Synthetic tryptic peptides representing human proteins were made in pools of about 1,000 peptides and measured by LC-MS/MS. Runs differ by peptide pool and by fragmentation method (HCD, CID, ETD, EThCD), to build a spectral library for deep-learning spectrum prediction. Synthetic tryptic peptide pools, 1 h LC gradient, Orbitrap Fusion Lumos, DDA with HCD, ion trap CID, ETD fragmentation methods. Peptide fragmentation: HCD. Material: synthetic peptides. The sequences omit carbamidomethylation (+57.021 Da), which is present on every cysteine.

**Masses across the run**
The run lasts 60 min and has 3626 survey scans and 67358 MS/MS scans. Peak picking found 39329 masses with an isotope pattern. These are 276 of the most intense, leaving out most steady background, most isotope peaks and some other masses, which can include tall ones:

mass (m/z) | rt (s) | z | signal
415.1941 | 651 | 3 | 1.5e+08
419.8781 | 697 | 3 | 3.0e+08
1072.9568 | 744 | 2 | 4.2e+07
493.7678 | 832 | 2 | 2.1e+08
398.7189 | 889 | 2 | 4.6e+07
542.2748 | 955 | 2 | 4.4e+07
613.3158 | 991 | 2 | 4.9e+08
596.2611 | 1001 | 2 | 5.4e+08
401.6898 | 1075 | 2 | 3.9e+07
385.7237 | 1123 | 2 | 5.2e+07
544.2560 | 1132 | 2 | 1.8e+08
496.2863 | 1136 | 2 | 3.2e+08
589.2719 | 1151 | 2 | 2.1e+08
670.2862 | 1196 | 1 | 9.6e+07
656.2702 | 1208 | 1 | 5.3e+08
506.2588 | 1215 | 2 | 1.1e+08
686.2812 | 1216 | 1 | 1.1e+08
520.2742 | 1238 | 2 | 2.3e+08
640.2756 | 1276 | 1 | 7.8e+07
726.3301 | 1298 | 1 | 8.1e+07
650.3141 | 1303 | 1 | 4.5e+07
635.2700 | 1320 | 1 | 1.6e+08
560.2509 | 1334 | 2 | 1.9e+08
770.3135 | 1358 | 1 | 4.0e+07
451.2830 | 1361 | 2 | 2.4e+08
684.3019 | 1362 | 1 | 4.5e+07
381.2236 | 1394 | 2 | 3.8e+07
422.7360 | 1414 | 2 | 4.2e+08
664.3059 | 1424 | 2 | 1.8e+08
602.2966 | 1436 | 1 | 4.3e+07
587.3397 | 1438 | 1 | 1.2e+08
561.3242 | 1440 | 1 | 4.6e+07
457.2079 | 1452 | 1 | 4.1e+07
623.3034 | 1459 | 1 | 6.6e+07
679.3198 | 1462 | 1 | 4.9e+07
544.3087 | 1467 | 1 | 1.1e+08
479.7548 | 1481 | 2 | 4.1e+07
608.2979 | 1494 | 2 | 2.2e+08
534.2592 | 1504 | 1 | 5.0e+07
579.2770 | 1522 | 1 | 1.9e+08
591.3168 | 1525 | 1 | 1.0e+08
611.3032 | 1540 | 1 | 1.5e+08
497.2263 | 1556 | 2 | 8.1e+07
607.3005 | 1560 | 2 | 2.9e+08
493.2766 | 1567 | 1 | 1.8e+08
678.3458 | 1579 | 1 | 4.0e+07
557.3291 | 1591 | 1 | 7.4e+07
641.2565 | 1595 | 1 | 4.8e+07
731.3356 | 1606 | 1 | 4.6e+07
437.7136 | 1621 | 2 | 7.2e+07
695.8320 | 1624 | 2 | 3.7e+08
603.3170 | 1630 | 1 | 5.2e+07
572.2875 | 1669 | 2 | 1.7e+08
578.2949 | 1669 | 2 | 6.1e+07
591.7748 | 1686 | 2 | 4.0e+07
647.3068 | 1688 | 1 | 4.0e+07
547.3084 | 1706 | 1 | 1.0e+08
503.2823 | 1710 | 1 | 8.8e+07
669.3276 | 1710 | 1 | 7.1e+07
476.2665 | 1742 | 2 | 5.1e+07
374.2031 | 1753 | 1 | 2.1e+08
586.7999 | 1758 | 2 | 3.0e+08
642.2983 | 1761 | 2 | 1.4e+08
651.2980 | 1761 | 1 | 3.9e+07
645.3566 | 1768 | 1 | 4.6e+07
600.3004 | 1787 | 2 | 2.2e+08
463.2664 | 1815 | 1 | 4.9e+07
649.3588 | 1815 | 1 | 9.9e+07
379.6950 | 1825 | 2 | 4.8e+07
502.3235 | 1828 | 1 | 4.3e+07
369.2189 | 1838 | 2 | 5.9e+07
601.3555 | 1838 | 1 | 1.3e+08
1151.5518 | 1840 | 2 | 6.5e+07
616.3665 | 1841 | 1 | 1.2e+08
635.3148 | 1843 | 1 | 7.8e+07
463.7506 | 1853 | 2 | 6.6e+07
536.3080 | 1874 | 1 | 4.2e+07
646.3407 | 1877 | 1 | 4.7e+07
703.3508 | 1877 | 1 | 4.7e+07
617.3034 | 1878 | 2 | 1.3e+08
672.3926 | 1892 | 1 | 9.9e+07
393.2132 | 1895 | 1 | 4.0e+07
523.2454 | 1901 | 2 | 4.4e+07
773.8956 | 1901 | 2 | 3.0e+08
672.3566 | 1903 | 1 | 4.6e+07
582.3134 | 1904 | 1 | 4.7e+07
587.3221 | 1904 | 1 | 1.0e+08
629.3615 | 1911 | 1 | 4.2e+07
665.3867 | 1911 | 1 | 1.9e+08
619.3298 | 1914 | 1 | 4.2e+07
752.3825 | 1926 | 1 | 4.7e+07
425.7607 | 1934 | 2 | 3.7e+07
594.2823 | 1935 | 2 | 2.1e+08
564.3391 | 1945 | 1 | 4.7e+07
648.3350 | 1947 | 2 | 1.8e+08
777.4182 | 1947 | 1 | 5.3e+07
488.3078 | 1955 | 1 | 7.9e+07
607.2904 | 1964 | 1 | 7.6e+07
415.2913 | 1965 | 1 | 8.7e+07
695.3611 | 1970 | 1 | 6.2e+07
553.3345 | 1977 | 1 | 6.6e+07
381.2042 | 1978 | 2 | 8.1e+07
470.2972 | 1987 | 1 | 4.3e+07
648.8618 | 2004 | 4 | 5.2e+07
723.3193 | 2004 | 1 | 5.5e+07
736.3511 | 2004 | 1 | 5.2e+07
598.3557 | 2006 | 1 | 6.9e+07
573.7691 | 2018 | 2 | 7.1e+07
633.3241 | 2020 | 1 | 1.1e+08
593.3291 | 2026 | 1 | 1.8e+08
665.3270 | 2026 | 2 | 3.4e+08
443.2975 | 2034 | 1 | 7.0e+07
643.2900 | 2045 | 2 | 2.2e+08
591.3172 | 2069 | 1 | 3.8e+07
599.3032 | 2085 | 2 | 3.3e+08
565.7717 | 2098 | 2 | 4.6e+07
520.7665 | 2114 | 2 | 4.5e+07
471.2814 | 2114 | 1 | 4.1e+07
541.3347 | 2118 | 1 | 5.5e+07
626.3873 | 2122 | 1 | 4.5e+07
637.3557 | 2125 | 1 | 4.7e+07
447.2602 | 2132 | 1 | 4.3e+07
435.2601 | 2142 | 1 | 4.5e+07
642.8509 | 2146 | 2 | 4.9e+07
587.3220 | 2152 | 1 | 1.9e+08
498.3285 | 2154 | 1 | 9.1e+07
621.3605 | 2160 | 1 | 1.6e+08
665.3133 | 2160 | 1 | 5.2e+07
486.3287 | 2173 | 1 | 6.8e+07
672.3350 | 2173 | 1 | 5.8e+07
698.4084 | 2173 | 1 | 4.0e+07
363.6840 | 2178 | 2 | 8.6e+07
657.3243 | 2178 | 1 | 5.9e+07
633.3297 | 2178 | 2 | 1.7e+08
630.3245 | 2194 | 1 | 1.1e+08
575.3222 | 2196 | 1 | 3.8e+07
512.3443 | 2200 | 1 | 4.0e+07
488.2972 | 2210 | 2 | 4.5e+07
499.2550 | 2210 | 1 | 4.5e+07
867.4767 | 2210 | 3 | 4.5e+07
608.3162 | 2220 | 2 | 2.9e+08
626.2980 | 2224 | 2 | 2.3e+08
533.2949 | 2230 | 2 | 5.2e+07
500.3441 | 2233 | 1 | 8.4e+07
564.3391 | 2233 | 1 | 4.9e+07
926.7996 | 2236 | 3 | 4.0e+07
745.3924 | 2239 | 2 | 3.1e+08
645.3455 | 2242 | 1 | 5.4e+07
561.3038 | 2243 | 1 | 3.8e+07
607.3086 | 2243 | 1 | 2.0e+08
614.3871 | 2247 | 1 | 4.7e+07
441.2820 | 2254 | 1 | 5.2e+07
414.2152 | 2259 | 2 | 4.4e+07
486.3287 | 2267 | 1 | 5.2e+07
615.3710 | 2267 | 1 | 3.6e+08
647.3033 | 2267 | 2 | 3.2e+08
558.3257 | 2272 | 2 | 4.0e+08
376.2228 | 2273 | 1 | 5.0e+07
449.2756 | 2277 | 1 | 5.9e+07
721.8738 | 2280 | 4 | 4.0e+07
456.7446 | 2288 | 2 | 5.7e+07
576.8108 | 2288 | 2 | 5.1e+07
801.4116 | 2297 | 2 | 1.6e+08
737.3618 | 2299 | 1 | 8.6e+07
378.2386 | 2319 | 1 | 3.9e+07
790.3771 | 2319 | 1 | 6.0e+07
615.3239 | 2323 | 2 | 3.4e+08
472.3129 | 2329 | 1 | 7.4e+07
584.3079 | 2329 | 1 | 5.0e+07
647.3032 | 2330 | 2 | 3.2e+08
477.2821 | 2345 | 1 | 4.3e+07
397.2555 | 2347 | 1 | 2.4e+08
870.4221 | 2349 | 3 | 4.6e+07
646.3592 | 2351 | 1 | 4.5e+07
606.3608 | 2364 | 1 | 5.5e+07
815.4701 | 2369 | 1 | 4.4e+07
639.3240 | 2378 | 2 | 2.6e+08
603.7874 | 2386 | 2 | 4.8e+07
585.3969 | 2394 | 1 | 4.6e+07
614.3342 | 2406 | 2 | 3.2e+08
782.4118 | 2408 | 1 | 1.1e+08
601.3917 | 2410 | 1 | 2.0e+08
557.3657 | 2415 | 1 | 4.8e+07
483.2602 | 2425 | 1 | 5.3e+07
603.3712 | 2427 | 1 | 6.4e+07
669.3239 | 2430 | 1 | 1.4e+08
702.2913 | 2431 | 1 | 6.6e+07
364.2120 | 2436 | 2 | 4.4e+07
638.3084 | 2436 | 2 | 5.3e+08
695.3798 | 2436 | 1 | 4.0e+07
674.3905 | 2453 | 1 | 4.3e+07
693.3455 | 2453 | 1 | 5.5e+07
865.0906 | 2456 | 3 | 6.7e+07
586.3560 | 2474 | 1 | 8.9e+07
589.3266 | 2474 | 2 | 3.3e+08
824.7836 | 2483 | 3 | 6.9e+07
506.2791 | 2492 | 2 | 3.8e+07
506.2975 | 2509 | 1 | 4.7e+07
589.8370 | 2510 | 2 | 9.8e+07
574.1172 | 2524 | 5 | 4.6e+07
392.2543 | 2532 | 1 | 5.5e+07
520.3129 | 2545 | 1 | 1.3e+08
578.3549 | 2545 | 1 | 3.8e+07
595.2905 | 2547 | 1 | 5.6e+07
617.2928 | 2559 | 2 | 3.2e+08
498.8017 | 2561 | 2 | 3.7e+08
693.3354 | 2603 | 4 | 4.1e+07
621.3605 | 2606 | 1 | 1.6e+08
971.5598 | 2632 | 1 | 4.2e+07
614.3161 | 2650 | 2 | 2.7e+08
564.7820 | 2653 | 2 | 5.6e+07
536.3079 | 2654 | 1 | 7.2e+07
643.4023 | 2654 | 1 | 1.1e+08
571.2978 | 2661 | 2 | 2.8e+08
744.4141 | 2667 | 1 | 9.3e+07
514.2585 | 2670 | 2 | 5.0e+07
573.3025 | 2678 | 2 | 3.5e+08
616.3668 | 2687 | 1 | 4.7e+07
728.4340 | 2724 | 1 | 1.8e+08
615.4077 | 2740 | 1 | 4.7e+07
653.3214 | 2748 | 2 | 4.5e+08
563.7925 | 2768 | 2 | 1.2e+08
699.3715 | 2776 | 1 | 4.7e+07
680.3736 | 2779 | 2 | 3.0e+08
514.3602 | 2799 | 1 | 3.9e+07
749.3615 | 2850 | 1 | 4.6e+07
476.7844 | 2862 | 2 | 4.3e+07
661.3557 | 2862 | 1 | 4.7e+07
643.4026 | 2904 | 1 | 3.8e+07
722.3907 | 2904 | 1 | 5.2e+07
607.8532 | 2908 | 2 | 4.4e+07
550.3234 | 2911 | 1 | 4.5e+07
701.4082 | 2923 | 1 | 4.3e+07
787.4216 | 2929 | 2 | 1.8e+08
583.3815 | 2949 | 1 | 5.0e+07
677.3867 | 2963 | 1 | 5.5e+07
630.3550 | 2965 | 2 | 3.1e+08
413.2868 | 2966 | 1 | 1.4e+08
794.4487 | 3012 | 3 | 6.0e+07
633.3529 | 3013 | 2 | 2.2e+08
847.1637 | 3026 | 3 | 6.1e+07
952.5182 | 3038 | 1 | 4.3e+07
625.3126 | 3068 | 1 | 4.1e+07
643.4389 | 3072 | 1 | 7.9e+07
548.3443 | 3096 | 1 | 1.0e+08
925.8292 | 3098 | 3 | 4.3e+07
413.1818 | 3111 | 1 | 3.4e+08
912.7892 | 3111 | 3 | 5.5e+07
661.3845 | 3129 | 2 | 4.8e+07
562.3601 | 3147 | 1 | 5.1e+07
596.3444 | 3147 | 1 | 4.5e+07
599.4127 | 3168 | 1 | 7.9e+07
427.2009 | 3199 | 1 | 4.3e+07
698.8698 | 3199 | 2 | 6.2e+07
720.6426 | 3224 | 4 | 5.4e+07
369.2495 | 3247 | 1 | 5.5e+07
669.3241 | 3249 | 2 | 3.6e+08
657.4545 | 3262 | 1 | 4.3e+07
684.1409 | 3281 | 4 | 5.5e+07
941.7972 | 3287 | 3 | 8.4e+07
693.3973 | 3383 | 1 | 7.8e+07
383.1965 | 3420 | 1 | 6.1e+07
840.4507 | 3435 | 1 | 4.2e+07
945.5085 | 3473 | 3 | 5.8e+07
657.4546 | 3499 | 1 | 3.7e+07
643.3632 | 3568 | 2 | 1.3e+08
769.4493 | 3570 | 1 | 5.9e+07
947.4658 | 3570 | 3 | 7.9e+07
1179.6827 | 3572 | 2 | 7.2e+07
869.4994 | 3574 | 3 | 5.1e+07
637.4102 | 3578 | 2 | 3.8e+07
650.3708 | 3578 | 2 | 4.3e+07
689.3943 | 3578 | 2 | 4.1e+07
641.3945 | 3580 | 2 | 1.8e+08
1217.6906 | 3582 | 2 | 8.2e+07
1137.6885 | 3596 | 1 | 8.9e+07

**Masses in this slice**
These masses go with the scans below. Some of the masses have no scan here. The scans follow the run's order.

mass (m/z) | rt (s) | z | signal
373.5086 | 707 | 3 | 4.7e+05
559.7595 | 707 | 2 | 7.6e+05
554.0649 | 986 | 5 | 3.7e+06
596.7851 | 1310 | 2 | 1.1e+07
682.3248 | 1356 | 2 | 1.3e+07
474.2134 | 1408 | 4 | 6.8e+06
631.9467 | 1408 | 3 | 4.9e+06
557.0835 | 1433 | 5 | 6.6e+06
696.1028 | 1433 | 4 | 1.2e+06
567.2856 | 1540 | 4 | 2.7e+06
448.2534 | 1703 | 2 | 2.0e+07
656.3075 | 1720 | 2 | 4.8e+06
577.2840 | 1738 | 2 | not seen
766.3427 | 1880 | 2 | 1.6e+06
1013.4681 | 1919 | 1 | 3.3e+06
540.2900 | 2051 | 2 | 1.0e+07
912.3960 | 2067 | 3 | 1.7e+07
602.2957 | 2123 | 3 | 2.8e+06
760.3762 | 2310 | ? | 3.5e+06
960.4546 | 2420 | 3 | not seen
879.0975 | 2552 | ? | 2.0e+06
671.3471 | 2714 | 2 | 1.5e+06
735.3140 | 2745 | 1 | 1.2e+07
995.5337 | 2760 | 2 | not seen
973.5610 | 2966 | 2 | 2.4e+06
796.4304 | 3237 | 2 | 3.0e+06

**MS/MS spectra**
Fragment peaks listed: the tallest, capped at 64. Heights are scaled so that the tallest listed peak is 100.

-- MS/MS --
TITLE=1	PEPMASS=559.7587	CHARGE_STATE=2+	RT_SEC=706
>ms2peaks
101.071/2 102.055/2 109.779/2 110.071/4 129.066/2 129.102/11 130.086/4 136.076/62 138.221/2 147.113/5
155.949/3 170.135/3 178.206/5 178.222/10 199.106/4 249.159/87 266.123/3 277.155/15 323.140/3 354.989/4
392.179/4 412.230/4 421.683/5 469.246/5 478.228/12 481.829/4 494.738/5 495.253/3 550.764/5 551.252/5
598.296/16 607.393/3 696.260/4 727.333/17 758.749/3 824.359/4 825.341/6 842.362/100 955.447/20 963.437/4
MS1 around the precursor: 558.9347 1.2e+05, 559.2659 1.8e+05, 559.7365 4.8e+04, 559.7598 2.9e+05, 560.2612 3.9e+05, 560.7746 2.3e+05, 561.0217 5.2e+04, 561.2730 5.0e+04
Proposed peptide: YLDEEGHQK
Probability: 0.99
Could also be: nothing close
Labelled peaks:
  101.071 imm Q
  102.055 imm E
  110.071 imm H
  129.102 y1-H2O
  130.086 y1-NH3
  136.076 imm Y
  147.113 y1
  249.159 a2
  266.123 int(HQ)
  277.155 b2
  323.140 int(GHQ)
  392.179 b3
  412.230 y3
  421.683 y7^2+
  469.246 y4
  478.228 y8^2+
  550.764 p-H2O^2+
  551.252 p-NH3^2+
  598.296 y5
  727.333 y6
  824.359 y7-H2O
  825.341 y7-NH3
  842.362 y7
  955.447 y8

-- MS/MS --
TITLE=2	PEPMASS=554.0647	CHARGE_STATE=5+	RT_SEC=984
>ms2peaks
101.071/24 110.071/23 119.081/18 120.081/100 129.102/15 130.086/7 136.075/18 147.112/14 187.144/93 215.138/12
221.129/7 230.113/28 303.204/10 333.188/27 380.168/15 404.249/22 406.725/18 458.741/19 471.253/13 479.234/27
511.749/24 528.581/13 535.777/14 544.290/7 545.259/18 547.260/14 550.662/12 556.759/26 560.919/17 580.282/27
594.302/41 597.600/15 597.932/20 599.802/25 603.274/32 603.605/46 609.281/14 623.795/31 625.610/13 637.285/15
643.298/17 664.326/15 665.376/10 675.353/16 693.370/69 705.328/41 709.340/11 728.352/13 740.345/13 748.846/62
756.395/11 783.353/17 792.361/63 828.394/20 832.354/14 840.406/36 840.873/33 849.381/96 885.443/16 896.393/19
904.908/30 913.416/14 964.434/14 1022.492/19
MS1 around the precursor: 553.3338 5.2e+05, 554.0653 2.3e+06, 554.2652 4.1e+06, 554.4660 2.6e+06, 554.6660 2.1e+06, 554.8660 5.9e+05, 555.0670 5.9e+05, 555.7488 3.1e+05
Proposed peptide: TIGHGQVFTQNSSYSHHENTHTGVK
Probability: 0.99
Could also be: nothing close
Labelled peaks:
  101.071 imm Q
  110.071 imm H
  120.081 imm F
  129.102 y1-H2O
  130.086 y1-NH3
  136.075 imm Y
  147.112 y1
  187.144 a2
  215.138 b2
  230.113 int(TQ)
  303.204 y3
  380.168 int(GHGQ)
  404.249 y4
  471.253 b9^2+
  511.749 y9^2+
  528.581 y14^3+
  550.662 p-NH3^5+
  580.282 y10^2+
  594.302 b6
  609.281 y16^3+
  623.795 y11^2+
  665.376 a7
  675.353 b7-H2O
  693.370 b7
  705.328 y12^2+
  740.345 y13-NH3^2+
  748.846 y13^2+
  756.395 y7
  783.353 y14-H2O^2+
  792.361 y14^2+
  840.873 y15-NH3^2+
  849.381 y15^2+
  885.443 y8
  904.908 y16-NH3^2+
  913.416 y16^2+
  1022.492 y9

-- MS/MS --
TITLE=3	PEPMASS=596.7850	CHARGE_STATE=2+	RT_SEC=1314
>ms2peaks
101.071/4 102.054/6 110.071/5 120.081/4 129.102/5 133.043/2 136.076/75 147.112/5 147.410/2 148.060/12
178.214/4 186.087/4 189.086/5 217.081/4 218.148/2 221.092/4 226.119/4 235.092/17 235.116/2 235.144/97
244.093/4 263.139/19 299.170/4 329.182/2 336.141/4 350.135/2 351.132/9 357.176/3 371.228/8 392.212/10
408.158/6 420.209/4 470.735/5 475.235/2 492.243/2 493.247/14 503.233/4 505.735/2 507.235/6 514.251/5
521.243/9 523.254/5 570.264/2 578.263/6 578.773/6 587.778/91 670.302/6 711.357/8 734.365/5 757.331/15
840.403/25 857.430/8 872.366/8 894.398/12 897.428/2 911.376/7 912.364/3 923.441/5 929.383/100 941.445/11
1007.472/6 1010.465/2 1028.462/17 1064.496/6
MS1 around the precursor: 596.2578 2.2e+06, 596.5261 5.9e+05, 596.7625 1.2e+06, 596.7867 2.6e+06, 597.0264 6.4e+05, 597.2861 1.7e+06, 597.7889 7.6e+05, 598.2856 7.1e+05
Proposed peptide: QGICRLETSE
Probability: 0.99
Could also be: nothing close
Labelled peaks:
  101.071 a1
  102.054 imm E
  133.043 imm C(cam)
  148.060 y1
  186.087 b2
  217.081 y2-H2O
  235.092 y2
  299.170 b3
  336.141 y3
  420.209 b7-H2O^2+
  470.735 b8-H2O^2+
  514.251 b9-H2O^2+
  523.254 b9^2+
  578.263 y5
  587.778 p-H2O^2+
  711.357 b6-NH3
  734.365 y6
  840.403 b7-NH3
  857.430 b7
  894.398 y7
  941.445 b8-NH3
  1007.472 y8
  1028.462 b9-NH3
  1064.496 y9

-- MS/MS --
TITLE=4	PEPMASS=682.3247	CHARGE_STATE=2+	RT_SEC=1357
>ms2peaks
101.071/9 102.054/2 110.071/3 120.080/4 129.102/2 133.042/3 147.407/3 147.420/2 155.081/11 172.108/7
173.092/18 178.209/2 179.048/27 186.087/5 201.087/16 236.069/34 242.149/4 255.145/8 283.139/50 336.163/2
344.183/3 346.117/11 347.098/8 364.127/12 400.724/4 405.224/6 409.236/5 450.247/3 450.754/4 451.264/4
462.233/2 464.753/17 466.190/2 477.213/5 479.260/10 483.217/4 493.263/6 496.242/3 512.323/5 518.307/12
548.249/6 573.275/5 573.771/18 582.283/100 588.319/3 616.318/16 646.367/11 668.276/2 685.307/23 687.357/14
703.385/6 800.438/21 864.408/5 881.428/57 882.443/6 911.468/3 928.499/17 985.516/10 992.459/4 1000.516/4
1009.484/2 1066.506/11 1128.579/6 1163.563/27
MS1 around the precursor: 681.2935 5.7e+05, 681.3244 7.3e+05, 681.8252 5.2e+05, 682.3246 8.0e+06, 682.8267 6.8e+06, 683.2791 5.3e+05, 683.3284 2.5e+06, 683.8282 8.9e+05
Proposed peptide: AEPGQPVHALQGC
Probability: 0.99
Could also be: nothing close
Labelled peaks:
  101.071 imm Q
  102.054 imm E
  110.071 imm H
  133.042 imm C(cam)
  155.081 int(PG)
  173.092 a2
  179.048 y1
  186.087 int(GQ)
  201.087 b2
  236.069 y2
  242.149 int(LQ)
  283.139 int(PGQ)
  346.117 y3-H2O
  347.098 y3-NH3
  364.127 y3
  405.224 int(PVHA)
  450.247 int(HALQ)
  466.190 b5-NH3
  477.213 y4
  479.260 int(PGQPV)
  483.217 b5
  518.307 int(PVHAL)
  548.249 y5
  573.771 y11-NH3^2+
  582.283 y11^2+
  616.318 int(PGQPVH)
  646.367 int(PVHALQ)
  668.276 y6-NH3
  685.307 y6
  864.408 y8-NH3
  881.428 y8
  882.443 y8 iso1
  992.459 y9-NH3
  1000.516 b10
  1009.484 y9
  1066.506 y10
  1128.579 b11
  1163.563 y11

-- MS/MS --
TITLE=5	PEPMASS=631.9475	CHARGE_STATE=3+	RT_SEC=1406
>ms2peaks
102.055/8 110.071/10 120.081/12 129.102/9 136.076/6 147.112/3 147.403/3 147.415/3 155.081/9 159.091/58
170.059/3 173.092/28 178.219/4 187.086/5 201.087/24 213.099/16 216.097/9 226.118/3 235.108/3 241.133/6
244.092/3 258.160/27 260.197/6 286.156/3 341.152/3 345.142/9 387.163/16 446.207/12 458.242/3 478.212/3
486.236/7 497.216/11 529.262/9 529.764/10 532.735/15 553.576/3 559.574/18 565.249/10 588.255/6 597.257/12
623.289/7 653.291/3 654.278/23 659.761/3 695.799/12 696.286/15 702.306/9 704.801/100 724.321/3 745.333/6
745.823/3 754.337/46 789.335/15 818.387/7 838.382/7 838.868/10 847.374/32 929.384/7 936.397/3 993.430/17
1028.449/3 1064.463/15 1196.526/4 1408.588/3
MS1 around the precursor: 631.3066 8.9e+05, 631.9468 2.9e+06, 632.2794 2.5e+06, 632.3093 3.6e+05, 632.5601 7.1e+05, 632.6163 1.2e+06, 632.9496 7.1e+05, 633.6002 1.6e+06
Proposed peptide: AEWVTNEAGFSHSHQHG
Probability: 0.99
Could also be: nothing close
Labelled peaks:
  102.055 imm E
  110.071 imm H
  120.081 imm F
  159.091 imm W
  173.092 a2
  201.087 b2
  213.099 y2
  216.097 int(TN)
  235.108 int(FS)
  244.092 int(NE)
  258.160 int(WV-CO)
  286.156 int(WV)
  341.152 y3
  345.142 int(TNE)
  387.163 b3
  458.242 a4
  478.212 y4
  486.236 b4
  497.216 y9^2+
  532.735 y10^2+
  565.249 y5
  588.255 y11-H2O^2+
  597.257 y11^2+
  654.278 y12^2+
  695.799 y13-H2O^2+
  696.286 y13-NH3^2+
  702.306 y6
  704.801 y13^2+
  745.333 y14-H2O^2+
  745.823 y14-NH3^2+
  754.337 y14^2+
  789.335 y7
  838.868 y15-NH3^2+
  847.374 y15^2+
  936.397 y8
  993.430 y9
  1064.463 y10
  1408.588 y13

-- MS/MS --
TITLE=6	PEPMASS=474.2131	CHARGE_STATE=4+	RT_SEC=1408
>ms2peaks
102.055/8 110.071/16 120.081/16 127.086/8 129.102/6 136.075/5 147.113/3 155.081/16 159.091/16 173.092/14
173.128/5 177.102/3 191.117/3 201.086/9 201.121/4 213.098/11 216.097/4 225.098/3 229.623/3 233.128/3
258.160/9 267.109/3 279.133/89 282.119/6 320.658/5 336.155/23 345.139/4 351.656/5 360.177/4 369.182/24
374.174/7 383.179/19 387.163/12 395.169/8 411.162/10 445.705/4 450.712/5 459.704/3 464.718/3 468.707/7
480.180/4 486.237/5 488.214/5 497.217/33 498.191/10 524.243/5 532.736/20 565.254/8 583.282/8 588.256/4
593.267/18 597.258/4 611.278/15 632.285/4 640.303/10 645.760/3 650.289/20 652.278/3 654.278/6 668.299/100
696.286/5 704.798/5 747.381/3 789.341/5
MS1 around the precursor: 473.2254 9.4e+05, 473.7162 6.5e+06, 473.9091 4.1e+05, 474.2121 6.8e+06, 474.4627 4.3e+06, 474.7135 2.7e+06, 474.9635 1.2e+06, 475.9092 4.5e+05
Same neutral mass as scan 5, in a different charge state and at about the same time. Shared peaks include that scan's y2, y5, y7, y9^2+, y10^2+, y11^2+, y12^2+ and y13^2+.
Proposed peptide: AEWVTNEAGFSHSHQHG
Probability: 0.99
Could also be: nothing close
Labelled peaks:
  102.055 imm E
  110.071 imm H
  120.081 imm F
  159.091 imm W
  173.092 a2
  201.086 b2
  213.098 y2
  345.139 int(TNE)
  351.656 y6^2+
  387.163 b3
  395.169 y7^2+
  459.704 y8-H2O^2+
  468.707 y8^2+
  486.237 b4
  488.214 y9-H2O^2+
  497.217 y9^2+
  532.736 y10^2+
  565.254 y5
  588.256 y11-H2O^2+
  597.258 y11^2+
  645.760 y12-NH3^2+
  654.278 y12^2+
  696.286 y13-NH3^2+
  704.798 y13^2+
  789.341 y7

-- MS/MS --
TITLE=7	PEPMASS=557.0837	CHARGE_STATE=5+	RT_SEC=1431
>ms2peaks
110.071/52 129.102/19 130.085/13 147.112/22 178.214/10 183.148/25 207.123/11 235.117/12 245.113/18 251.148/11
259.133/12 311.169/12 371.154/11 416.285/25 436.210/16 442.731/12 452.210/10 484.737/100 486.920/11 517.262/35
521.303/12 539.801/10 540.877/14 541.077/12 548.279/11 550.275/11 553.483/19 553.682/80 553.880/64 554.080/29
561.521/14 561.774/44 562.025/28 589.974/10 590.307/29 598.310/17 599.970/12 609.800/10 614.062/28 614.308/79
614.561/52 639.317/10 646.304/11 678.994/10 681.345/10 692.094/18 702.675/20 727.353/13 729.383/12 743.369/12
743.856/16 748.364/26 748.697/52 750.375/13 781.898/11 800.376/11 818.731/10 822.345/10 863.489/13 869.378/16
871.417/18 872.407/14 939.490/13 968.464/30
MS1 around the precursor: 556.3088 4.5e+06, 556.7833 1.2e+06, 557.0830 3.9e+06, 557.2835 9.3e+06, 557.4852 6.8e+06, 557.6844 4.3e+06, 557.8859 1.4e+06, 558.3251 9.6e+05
Proposed peptide: QTVPIHAANLHIM(ox)HPHPPQEPSADK
Probability: 0.90
Could also be: nothing close
Labelled peaks:
  110.071 imm H
  129.102 y1-H2O
  130.085 y1-NH3
  147.112 y1
  245.113 y2-NH3
  259.133 y5^2+
  311.169 b3-H2O
  371.154 int(PSAD)
  436.210 y8^2+
  452.210 int(PPQE)
  484.737 y9^2+
  517.262 y5
  521.303 b5-H2O
  553.483 p-H2O^5+
  553.682 p-NH3^5+
  553.880 p-NH3^5+ iso1
  554.080 p-NH3^5+ iso2
  646.304 y6
  678.994 y18^3+
  702.675 y19^3+
  748.364 y20^3+
  748.697 y20^3+ iso1
  781.898 b14-NH3^2+
  800.376 y14^2+
  871.417 y8
  872.407 y8 iso1
  968.464 y9

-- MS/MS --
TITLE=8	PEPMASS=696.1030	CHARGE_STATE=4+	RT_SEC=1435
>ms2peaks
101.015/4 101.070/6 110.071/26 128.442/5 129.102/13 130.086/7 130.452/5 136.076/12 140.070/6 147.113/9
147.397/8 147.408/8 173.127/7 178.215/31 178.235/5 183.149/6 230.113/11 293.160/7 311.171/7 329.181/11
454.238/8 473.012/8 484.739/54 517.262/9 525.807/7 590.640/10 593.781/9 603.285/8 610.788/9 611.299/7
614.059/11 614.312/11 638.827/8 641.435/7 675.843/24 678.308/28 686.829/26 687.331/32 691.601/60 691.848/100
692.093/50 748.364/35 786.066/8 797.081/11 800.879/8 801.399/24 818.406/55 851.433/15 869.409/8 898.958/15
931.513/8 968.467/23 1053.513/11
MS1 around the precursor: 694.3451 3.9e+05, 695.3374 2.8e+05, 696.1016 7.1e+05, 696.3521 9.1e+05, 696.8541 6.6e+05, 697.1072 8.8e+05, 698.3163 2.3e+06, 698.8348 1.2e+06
Same neutral mass as scan 7, at another charge and at about the same time. The peaks in common include scan 7's y1, y5, y9, y9^2+ and y20^3+.
Proposed peptide: QTVPIHAANLHIM(ox)HPHPPQEPSADK
Probability: 0.90
Could also be: nothing close
Labelled peaks:
  101.070 a1
  110.071 imm H
  129.102 y1-H2O
  130.086 y1-NH3
  147.113 y1
  230.113 b2
  311.171 b3-H2O
  329.181 b3
  484.739 y9^2+
  517.262 y5
  614.059 y22^4+
  614.312 y22^4+ iso1
  638.827 y23^4+
  691.601 p-H2O^4+
  691.848 p-NH3^4+
  692.093 p-NH3^4+ iso1
  748.364 y20^3+
  786.066 y21^3+
  818.406 y22^3+
  851.433 y23^3+
  898.958 b16-NH3^2+
  968.467 y9
  1053.513 y19^2+

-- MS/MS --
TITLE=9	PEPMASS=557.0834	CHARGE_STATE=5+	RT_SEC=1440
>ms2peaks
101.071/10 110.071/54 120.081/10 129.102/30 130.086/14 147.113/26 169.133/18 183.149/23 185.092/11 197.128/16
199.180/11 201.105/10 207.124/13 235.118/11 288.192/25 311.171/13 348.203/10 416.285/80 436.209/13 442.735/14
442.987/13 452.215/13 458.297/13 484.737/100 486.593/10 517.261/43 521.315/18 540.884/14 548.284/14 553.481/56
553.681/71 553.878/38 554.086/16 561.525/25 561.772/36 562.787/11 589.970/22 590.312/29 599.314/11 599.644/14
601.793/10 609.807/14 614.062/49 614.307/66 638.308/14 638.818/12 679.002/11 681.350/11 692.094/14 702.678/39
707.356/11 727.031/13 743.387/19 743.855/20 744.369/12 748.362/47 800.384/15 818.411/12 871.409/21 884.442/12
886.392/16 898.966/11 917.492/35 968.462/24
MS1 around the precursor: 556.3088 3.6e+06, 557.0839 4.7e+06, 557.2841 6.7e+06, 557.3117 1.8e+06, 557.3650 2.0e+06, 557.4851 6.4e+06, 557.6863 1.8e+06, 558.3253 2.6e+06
Same precursor as scan 7 and at about the same time. Shared peaks include that scan's y8, y8^2+, y9, y9^2+, y14^2+, y18^3+, y19^3+ and y20^3+.
Proposed peptide: QTVPIHAANLHIM(ox)HPHPPQEPSADK
Probability: 0.90
Could also be: nothing close
Labelled peaks:
  101.071 a1
  110.071 imm H
  129.102 y1-H2O
  130.086 y1-NH3
  147.113 y1
  169.133 int(VP-CO)
  185.092 int(PS)
  197.128 int(VP)
  207.124 int(HP-CO)
  235.118 int(HP)
  311.171 b3-H2O
  348.203 int(PIH)
  436.209 y8^2+
  452.215 int(PPQE)
  484.737 y9^2+
  517.261 y5
  521.315 b5-H2O
  553.481 p-H2O^5+
  553.681 p-NH3^5+
  553.878 p-NH3^5+ iso1
  554.086 p-NH3^5+ iso2
  601.793 y11^2+
  679.002 y18^3+
  702.678 y19^3+
  748.362 y20^3+
  800.384 y14^2+
  818.411 y22^3+
  871.409 y8
  898.966 b16-NH3^2+
  968.462 y9

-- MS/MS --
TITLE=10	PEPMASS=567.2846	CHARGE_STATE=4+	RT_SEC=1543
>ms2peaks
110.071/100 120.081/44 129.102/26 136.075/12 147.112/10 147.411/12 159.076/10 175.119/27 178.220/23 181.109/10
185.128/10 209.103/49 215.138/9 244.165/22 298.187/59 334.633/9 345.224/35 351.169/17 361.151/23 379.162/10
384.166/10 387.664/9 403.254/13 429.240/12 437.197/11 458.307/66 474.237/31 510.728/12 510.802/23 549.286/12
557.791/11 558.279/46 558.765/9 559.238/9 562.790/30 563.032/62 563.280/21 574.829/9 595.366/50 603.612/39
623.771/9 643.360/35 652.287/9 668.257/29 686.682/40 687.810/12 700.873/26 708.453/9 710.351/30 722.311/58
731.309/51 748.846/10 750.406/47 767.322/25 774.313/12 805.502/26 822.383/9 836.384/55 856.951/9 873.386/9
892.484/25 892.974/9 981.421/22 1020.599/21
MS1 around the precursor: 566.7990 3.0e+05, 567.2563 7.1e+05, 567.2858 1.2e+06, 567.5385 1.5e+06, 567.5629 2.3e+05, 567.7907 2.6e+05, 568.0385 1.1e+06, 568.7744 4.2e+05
Proposed peptide: HAGGCANVVDHQGASPLHLAVR
Probability: 0.99
Could also be: nothing close
Labelled peaks:
  110.071 imm H
  159.076 int(AS)
  175.119 y1
  181.109 a2
  185.128 int(LA)
  209.103 b2
  298.187 y5^2+
  334.633 b7^2+
  345.224 y3
  384.166 b8^2+
  403.254 y7^2+
  429.240 y12^3+
  458.307 y4
  510.802 y10^2+
  562.790 p-H2O^4+
  563.032 p-NH3^4+
  563.280 p-NH3^4+ iso1
  574.829 y11^2+
  595.366 y5
  603.612 b18^3+
  623.771 b12^2+
  643.360 y12^2+
  652.287 b13^2+
  668.257 b7
  686.682 y20^3+
  687.810 b14^2+
  700.873 y13^2+
  708.453 y6
  710.351 y21^3+
  722.311 b15-H2O^2+
  731.309 b15^2+
  750.406 y14^2+
  767.322 b8
  805.502 y7
  836.384 b17^2+
  856.951 y16^2+
  892.484 y17^2+
  892.974 y17^2+ iso1
  981.421 b10
  1020.599 y10

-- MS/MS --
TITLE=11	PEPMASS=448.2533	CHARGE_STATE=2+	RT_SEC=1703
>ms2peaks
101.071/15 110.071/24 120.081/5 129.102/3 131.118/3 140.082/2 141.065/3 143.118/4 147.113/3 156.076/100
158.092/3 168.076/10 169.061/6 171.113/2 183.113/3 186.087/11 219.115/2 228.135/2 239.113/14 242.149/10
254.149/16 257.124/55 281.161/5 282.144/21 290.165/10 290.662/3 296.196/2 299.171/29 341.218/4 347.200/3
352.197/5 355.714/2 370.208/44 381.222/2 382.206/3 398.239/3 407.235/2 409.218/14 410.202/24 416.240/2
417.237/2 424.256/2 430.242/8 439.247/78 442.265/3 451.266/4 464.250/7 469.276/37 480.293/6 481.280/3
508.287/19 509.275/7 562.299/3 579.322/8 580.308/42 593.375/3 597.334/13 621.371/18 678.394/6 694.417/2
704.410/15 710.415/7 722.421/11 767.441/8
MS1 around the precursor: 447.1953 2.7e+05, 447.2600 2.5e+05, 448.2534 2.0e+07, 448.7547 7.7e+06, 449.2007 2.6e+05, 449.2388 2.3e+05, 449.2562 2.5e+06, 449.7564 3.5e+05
Proposed peptide: QGLQVLTH
Probability: 0.99
Could also be: nothing close
Labelled peaks:
  101.071 a1
  110.071 imm H
  143.118 int(GL-CO)
  156.076 y1
  158.092 a2
  168.076 b2-H2O
  169.061 b2-NH3
  171.113 int(GL)
  186.087 b2
  228.135 int(QV)
  239.113 y2-H2O
  242.149 int(LQ)
  257.124 y2
  281.161 b3-H2O
  282.144 b3-NH3
  290.165 y5-H2O^2+
  290.662 y5-H2O^2+ iso1
  299.171 b3
  341.218 int(LQV)
  347.200 y6-NH3^2+
  352.197 y3-H2O
  355.714 y6^2+
  370.208 y3
  398.239 int(GLQV)
  409.218 b4-H2O
  410.202 b4-NH3
  439.247 p-H2O^2+
  442.265 int(QVLT)
  451.266 y4-H2O
  469.276 y4
  508.287 b5-H2O
  509.275 b5-NH3
  579.322 y5-H2O
  580.308 y5-NH3
  597.334 y5
  621.371 b6-H2O
  710.415 y6
  722.421 b7-H2O
  767.441 y7

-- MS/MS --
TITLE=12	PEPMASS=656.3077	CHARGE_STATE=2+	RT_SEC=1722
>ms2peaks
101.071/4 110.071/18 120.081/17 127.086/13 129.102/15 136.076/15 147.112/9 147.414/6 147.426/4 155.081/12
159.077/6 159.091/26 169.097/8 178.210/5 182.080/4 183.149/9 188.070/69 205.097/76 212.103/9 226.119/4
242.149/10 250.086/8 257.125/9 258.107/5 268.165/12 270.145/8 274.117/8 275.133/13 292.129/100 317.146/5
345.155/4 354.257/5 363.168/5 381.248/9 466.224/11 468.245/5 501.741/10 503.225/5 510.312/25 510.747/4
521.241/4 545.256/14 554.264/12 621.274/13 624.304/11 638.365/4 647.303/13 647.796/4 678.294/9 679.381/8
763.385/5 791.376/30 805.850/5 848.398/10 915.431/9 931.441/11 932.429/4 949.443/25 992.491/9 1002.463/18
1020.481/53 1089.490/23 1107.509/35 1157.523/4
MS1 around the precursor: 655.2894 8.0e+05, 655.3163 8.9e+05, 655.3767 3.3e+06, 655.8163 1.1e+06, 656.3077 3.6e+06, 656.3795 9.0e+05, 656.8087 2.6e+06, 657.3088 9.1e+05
Proposed peptide: GPNQSHGIGTASW
Probability: 0.99
Could also be: nothing close
Labelled peaks:
  101.071 imm Q
  110.071 imm H
  127.086 a2
  155.081 b2
  159.077 int(GT)
  159.091 imm W
  205.097 y1
  212.103 int(PN)
  274.117 y2-H2O
  292.129 y2
  317.146 int(GTAS)
  345.155 y3-H2O
  363.168 y3
  466.224 b10-H2O^2+
  501.741 b11-H2O^2+
  503.225 y5-H2O
  510.747 b11^2+
  521.241 y5
  545.256 b12-H2O^2+
  554.264 b12^2+
  621.274 b6
  647.303 p-H2O^2+
  647.796 p-NH3^2+
  678.294 b7
  763.385 a8
  791.376 b8
  848.398 b9
  915.431 y9
  931.441 b10-H2O
  932.429 b10-NH3
  949.443 b10
  992.491 a11
  1002.463 b11-H2O
  1020.481 b11
  1089.490 b12-H2O
  1107.509 b12
  1157.523 y11

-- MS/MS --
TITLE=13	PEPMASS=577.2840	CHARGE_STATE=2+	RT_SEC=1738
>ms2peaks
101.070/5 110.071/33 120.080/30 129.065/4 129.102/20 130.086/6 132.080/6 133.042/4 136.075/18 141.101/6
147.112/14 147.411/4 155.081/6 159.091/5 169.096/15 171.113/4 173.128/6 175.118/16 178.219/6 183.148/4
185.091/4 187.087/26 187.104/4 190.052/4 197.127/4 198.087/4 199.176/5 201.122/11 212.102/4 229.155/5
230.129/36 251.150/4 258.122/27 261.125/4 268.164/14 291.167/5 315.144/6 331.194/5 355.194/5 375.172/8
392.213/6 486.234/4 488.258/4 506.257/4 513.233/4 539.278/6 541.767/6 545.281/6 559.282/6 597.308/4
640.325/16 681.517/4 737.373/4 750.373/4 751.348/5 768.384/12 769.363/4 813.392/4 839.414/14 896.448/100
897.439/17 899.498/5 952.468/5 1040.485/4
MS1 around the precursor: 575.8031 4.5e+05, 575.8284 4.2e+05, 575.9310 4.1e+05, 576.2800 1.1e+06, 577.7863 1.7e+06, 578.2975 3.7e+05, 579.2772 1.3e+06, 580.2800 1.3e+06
Proposed peptide: AWGAQTFTSGK
Probability: 0.99
Could also be: nothing close
Labelled peaks:
  101.070 imm Q
  120.080 imm F
  129.065 int(GA)
  129.102 y1-H2O
  130.086 y1-NH3
  147.112 y1
  159.091 imm W
  187.104 y2-NH3
  230.129 a2
  258.122 b2
  291.167 y3
  315.144 b3
  392.213 y4
  539.278 y5
  541.767 y10^2+
  640.325 y6
  750.373 y7-H2O
  751.348 y7-NH3
  768.384 y7
  839.414 y8
  896.448 y9
  897.439 y9 iso1

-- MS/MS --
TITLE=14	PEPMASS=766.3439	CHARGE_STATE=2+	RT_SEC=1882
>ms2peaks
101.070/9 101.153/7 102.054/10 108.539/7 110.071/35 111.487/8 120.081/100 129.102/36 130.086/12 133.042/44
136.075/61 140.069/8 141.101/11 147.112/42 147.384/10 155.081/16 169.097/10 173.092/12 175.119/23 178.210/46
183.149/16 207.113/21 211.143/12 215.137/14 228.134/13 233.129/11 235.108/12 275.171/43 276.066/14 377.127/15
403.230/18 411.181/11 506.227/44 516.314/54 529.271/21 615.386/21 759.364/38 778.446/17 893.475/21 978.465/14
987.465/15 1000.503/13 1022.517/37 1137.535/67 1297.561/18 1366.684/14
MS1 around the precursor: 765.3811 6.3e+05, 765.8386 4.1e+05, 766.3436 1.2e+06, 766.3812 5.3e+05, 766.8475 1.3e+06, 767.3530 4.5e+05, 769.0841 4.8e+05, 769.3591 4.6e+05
Proposed peptide: FSCDEDYVLQGAK
Probability: 0.99
Could also be: nothing close
Labelled peaks:
  101.070 imm Q
  102.054 imm E
  120.081 imm F
  129.102 y1-H2O
  130.086 y1-NH3
  133.042 imm C(cam)
  136.075 imm Y
  147.112 y1
  207.113 a2
  235.108 b2
  275.171 y3
  276.066 int(CD)
  377.127 b3-H2O
  403.230 y4
  516.314 y5
  615.386 y6
  778.446 y7
  893.475 y8
  1022.517 y9
  1137.535 y10
  1297.561 y11

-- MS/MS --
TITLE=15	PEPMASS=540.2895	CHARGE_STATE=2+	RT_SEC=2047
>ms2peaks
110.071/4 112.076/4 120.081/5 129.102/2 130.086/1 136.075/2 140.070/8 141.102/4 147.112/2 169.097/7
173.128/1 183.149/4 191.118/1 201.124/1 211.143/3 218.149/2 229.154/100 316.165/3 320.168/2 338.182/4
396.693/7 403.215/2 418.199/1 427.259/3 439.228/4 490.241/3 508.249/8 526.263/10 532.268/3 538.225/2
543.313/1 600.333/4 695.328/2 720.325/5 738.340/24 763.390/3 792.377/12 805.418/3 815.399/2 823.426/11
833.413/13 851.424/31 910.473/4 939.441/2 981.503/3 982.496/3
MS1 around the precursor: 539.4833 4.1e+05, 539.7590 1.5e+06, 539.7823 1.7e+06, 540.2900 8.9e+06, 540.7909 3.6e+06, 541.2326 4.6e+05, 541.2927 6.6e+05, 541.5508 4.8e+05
Proposed peptide: ISHTSPDIPL
Probability: 0.99
Could also be: nothing close
Labelled peaks:
  110.071 imm H
  173.128 a2
  201.124 b2
  211.143 y2-H2O
  229.154 y2
  320.168 b3-H2O
  338.182 b3
  439.228 b4
  508.249 b5-H2O
  526.263 b5
  720.325 b7-H2O
  738.340 b7
  823.426 a8
  833.413 b8-H2O
  851.424 b8

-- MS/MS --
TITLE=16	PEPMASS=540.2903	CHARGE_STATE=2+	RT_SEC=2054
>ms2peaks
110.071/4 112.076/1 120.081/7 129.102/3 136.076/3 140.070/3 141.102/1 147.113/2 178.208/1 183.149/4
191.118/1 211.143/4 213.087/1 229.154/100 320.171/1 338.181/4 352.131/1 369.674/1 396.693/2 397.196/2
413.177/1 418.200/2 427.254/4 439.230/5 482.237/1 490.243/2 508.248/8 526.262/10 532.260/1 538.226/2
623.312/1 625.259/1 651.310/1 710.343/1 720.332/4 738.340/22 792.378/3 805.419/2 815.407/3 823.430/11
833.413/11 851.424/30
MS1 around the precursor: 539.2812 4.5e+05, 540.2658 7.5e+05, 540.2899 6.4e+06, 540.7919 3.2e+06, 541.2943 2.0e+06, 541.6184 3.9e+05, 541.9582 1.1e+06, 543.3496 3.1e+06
Same precursor as scan 15 and at about the same time. The peaks in common include scan 15's b3, b4, b5, b7, b8 and y2.
Proposed peptide: ISHTSPDIPL
Probability: 0.99
Could also be: nothing close
Labelled peaks:
  110.071 imm H
  211.143 y2-H2O
  213.087 int(PD)
  229.154 y2
  320.171 b3-H2O
  338.181 b3
  369.674 b7^2+
  413.177 int(SHTS)
  439.230 b4
  508.248 b5-H2O
  526.262 b5
  623.312 b6
  710.343 a7
  720.332 b7-H2O
  738.340 b7
  823.430 a8
  833.413 b8-H2O
  851.424 b8

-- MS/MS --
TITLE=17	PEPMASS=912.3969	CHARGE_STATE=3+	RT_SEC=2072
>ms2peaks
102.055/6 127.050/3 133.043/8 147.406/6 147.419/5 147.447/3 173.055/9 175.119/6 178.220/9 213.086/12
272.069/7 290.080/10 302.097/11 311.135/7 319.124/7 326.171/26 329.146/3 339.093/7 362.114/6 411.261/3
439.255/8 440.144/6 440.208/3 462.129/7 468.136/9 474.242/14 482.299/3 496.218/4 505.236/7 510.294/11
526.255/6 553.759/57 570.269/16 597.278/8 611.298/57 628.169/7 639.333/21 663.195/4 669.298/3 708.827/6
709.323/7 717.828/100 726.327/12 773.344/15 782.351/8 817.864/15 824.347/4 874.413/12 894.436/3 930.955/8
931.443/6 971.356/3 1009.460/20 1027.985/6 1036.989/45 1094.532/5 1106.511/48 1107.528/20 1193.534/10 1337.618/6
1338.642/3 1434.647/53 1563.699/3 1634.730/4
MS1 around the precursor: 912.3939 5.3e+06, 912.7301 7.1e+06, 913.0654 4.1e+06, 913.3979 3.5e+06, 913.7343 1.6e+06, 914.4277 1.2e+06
Proposed peptide: GDECSNPDLLAEPGSSPPWDHGNQR
Probability: 0.99
Could also be: nothing close
Labelled peaks:
  102.055 imm E
  133.043 imm C(cam)
  173.055 b2
  175.119 y1
  213.086 int(PD)
  272.069 int(EC-H2O)
  290.080 int(EC)
  302.097 b3
  326.171 int(PDL)
  329.146 int(PGSS)
  362.114 int(CSN)
  439.255 int(PDLL)
  440.208 int(NPDL)
  462.129 b4
  474.242 y4
  496.218 int(PPWD)
  505.236 y8^2+
  510.294 int(PDLLA)
  553.759 y9^2+
  597.278 y10^2+
  611.298 y5
  639.333 int(PDLLAE)
  663.195 b6
  669.298 y12^2+
  708.827 y13-H2O^2+
  709.323 y13-H2O^2+ iso1
  717.828 y13^2+
  726.327 y6
  773.344 y14-H2O^2+
  782.351 y14^2+
  817.864 y15^2+
  874.413 y16^2+
  930.955 y17^2+
  931.443 y17^2+ iso1
  971.356 b9-NH3
  1009.460 y8
  1027.985 y19-H2O^2+
  1036.989 y19^2+
  1106.511 y9
  1107.528 y9 iso1
  1193.534 y10
  1337.618 y12
  1338.642 y12 iso1
  1434.647 y13
  1563.699 y14
  1634.730 y15

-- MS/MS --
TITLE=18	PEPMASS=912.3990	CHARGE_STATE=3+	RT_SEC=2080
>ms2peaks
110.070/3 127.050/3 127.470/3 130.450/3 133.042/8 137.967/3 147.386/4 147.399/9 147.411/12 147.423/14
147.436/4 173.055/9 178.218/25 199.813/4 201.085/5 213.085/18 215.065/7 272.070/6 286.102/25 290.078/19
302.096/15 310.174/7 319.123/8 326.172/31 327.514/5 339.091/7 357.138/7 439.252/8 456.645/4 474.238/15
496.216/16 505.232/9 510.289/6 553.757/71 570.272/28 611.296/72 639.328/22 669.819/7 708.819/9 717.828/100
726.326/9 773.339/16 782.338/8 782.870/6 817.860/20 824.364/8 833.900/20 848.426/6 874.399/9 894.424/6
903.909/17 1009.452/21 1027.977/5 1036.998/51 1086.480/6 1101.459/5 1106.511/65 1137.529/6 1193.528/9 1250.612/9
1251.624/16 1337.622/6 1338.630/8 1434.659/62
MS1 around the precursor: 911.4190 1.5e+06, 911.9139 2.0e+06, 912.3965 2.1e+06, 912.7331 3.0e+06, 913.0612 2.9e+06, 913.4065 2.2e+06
The same precursor as scan 17 and at about the same time. Recurring here: that scan's y9^2+, y10, y13, y13^2+, y14^2+, y15^2+, y16^2+ and y19^2+.
Proposed peptide: GDECSNPDLLAEPGSSPPWDHGNQR
Probability: 0.99
Could also be: nothing close
Labelled peaks:
  110.070 imm H
  133.042 imm C(cam)
  173.055 b2
  201.085 int(AE)
  213.085 int(PD)
  272.070 int(EC-H2O)
  290.078 int(EC)
  302.096 b3
  326.172 int(PDL)
  439.252 int(PDLL)
  474.238 y4
  496.216 y8-H2O^2+
  505.232 y8^2+
  510.289 int(PDLLA)
  553.757 y9^2+
  611.296 y5
  639.328 int(PDLLAE)
  708.819 y13-H2O^2+
  717.828 y13^2+
  726.326 y6
  773.339 y14-H2O^2+
  782.338 y14^2+
  817.860 y15^2+
  874.399 y16^2+
  1009.452 y8
  1027.977 y19-H2O^2+
  1036.998 y19^2+
  1101.459 b10
  1106.511 y9
  1137.529 y21^2+
  1193.528 y10
  1434.659 y13

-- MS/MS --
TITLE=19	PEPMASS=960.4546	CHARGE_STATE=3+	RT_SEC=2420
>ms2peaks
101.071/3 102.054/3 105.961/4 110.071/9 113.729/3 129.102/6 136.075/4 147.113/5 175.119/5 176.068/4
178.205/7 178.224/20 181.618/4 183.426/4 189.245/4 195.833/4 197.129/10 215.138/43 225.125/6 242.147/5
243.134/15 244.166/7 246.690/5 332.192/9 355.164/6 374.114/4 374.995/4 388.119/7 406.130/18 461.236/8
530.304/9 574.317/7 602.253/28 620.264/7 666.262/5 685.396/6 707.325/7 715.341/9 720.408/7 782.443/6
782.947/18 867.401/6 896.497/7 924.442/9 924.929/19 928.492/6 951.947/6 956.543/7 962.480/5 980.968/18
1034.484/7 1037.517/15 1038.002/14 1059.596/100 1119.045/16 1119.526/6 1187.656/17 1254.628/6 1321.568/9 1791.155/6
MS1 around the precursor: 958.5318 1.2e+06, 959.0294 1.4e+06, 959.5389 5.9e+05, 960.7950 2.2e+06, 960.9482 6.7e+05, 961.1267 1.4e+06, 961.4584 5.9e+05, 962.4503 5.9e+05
Proposed peptide: EIEN(deam)GVYLINGQVKDEDCDLLEGQK
Probability: 0.90
Could also be: nothing close
Labelled peaks:
  101.071 imm Q
  102.054 a1
  129.102 y1-H2O
  136.075 imm Y
  147.113 y1
  215.138 a2
  225.125 b2-H2O
  243.134 b2
  332.192 y3
  461.236 y4
  574.317 y5
  867.401 y15^2+
  924.442 y16^2+
  924.929 y16^2+ iso1
  962.480 y8
  980.968 y17^2+
  1037.517 y18^2+
  1038.002 y18^2+ iso1
  1119.045 y19^2+
  1254.628 y22^2+
  1321.568 y11

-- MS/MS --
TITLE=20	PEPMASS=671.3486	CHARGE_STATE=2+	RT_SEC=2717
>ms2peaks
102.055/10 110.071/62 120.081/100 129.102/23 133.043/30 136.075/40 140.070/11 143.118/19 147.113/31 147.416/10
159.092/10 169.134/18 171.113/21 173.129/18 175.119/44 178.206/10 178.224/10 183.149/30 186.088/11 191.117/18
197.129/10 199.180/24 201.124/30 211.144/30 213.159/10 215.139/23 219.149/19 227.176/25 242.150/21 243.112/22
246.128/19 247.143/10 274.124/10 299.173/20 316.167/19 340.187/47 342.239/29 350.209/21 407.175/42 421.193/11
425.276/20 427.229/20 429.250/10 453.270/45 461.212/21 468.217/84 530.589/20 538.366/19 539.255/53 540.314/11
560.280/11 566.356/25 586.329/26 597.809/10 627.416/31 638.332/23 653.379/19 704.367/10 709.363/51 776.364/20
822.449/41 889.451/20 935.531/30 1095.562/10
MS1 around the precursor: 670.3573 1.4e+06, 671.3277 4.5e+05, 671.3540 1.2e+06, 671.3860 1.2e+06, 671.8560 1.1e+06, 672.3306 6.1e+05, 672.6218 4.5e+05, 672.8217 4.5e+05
Proposed peptide: VFCLLAVAPGAHS
Probability: 0.90
Could also be: nothing close
Labelled peaks:
  110.071 imm H
  120.081 imm F
  133.043 imm C(cam)
  219.149 a2
  242.150 int(AVA)
  243.112 y2
  247.143 b2
  407.175 b3
  421.193 int(FCL)
  468.217 y5
  539.255 y6
  638.332 y7
  704.367 b6
  709.363 y8
  822.449 y9
  935.531 y10
  1095.562 y11

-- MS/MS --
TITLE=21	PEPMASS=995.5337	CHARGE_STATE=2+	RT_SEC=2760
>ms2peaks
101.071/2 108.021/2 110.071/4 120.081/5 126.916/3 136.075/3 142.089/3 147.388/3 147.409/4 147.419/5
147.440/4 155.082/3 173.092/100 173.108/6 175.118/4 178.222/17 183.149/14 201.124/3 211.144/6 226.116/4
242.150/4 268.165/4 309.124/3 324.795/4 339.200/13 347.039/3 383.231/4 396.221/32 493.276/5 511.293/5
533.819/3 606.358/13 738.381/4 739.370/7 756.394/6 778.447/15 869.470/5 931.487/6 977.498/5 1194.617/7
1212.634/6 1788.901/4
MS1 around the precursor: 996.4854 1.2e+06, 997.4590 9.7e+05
Proposed peptide: LQGQESILGQGTPGLQPLPG
Probability: 0.90
Could also be: nothing close
Labelled peaks:
  101.071 imm Q
  155.082 y2-H2O
  173.092 y2
  183.149 int(PL-CO)
  201.124 int(SI)
  211.144 int(PL)
  226.116 int(QP)
  242.150 b2
  268.165 y3-H2O
  339.200 int(LQP)
  383.231 y4
  396.221 int(PGLQ)
  493.276 int(PGLQP)
  511.293 y5
  606.358 int(PGLQPL)
  738.381 b7-H2O
  739.370 b7-NH3
  756.394 b7
  778.447 y8
  869.470 b8
  1194.617 b12-H2O
  1212.634 b12

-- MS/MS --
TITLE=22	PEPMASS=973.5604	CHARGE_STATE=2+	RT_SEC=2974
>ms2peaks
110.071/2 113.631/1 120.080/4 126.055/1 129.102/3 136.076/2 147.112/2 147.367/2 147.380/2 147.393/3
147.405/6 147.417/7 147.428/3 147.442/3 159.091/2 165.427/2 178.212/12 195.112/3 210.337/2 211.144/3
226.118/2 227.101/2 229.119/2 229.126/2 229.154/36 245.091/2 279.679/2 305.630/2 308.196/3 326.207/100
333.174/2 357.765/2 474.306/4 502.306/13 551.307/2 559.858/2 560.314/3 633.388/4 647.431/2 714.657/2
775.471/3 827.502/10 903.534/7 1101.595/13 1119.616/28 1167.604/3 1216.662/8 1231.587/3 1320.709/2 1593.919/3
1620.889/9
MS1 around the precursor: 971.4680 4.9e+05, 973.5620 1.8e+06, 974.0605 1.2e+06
Proposed peptide: ILIHGLQGASEPPPPLPPL
Probability: 0.90
Could also be: nothing close
Labelled peaks:
  110.071 imm H
  195.112 int(PP)
  211.144 y2-H2O
  227.101 int(EP)
  229.154 y2
  308.196 y3-H2O
  326.207 y3
  502.306 int(PPPPL)
  551.307 b11-H2O^2+
  560.314 b11^2+
  633.388 y6
  647.431 b6
  775.471 b7
  827.502 y8
  903.534 b9
  1101.595 b11-H2O
  1119.616 b11
  1216.662 b12
  1620.889 b16

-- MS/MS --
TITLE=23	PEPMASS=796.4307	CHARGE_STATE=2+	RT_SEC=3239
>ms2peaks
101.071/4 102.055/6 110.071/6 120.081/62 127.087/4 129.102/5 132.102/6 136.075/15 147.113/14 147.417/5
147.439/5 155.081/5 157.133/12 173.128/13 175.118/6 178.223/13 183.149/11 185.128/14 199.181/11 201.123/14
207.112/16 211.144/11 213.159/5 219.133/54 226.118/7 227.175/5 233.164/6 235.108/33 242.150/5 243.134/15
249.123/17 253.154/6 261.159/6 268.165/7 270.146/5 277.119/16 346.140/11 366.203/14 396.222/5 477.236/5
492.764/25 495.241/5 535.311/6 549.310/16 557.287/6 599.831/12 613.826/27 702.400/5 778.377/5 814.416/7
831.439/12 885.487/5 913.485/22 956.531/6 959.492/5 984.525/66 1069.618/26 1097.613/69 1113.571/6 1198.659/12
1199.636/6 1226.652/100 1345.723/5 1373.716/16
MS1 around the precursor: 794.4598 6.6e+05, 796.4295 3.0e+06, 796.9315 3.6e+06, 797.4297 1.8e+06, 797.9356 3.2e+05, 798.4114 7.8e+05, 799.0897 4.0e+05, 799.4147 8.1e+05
Proposed peptide: GPLQFRDVAIEFSL
Probability: 0.99
Could also be: nothing close
Labelled peaks:
  101.071 imm Q
  102.055 imm E
  120.081 imm F
  127.087 a2
  132.102 y1
  155.081 b2
  157.133 int(AI-CO)
  183.149 int(PL-CO)
  185.128 int(AI)
  201.123 y2-H2O
  207.112 int(FS-CO)
  211.144 int(PL)
  219.133 y2
  235.108 int(FS)
  242.150 int(LQ)
  243.134 int(IE)
  249.123 int(EF-CO)
  268.165 b3
  277.119 int(EF)
  366.203 y3
  396.222 b4
  477.236 y4-H2O
  492.764 b9^2+
  495.241 y4
  549.310 b10^2+
  613.826 b11^2+
  814.416 b7
  885.487 a8
  913.485 b8
  956.531 a9
  984.525 b9
  1069.618 a10
  1097.613 b10
  1198.659 a11
  1226.652 b11
  1345.723 a12
  1373.716 b12

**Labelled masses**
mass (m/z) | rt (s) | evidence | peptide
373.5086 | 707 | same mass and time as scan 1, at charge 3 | YLDEEGHQK
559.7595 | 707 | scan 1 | YLDEEGHQK
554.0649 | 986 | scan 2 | TIGHGQVFTQNSSYSHHENTHTGVK
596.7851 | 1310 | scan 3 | QGICRLETSE
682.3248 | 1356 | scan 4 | AEPGQPVHALQGC
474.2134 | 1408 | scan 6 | AEWVTNEAGFSHSHQHG
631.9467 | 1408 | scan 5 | AEWVTNEAGFSHSHQHG
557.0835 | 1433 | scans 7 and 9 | QTVPIHAANLHIM(ox)HPHPPQEPSADK
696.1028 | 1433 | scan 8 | QTVPIHAANLHIM(ox)HPHPPQEPSADK
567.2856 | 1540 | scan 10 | HAGGCANVVDHQGASPLHLAVR
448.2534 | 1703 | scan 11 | QGLQVLTH
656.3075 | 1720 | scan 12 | GPNQSHGIGTASW
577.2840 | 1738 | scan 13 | AWGAQTFTSGK
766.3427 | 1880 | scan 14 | FSCDEDYVLQGAK
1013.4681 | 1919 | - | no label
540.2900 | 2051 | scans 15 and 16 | ISHTSPDIPL
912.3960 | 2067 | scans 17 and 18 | GDECSNPDLLAEPGSSPPWDHGNQR
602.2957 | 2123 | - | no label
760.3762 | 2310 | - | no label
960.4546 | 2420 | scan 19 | EIEN(deam)GVYLINGQVKDEDCDLLEGQK
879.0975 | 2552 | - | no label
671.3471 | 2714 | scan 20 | VFCLLAVAPGAHS
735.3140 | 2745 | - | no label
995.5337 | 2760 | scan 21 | LQGQESILGQGTPGLQPLPG
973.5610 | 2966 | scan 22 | ILIHGLQGASEPPPPLPPL
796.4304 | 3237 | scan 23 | GPLQFRDVAIEFSL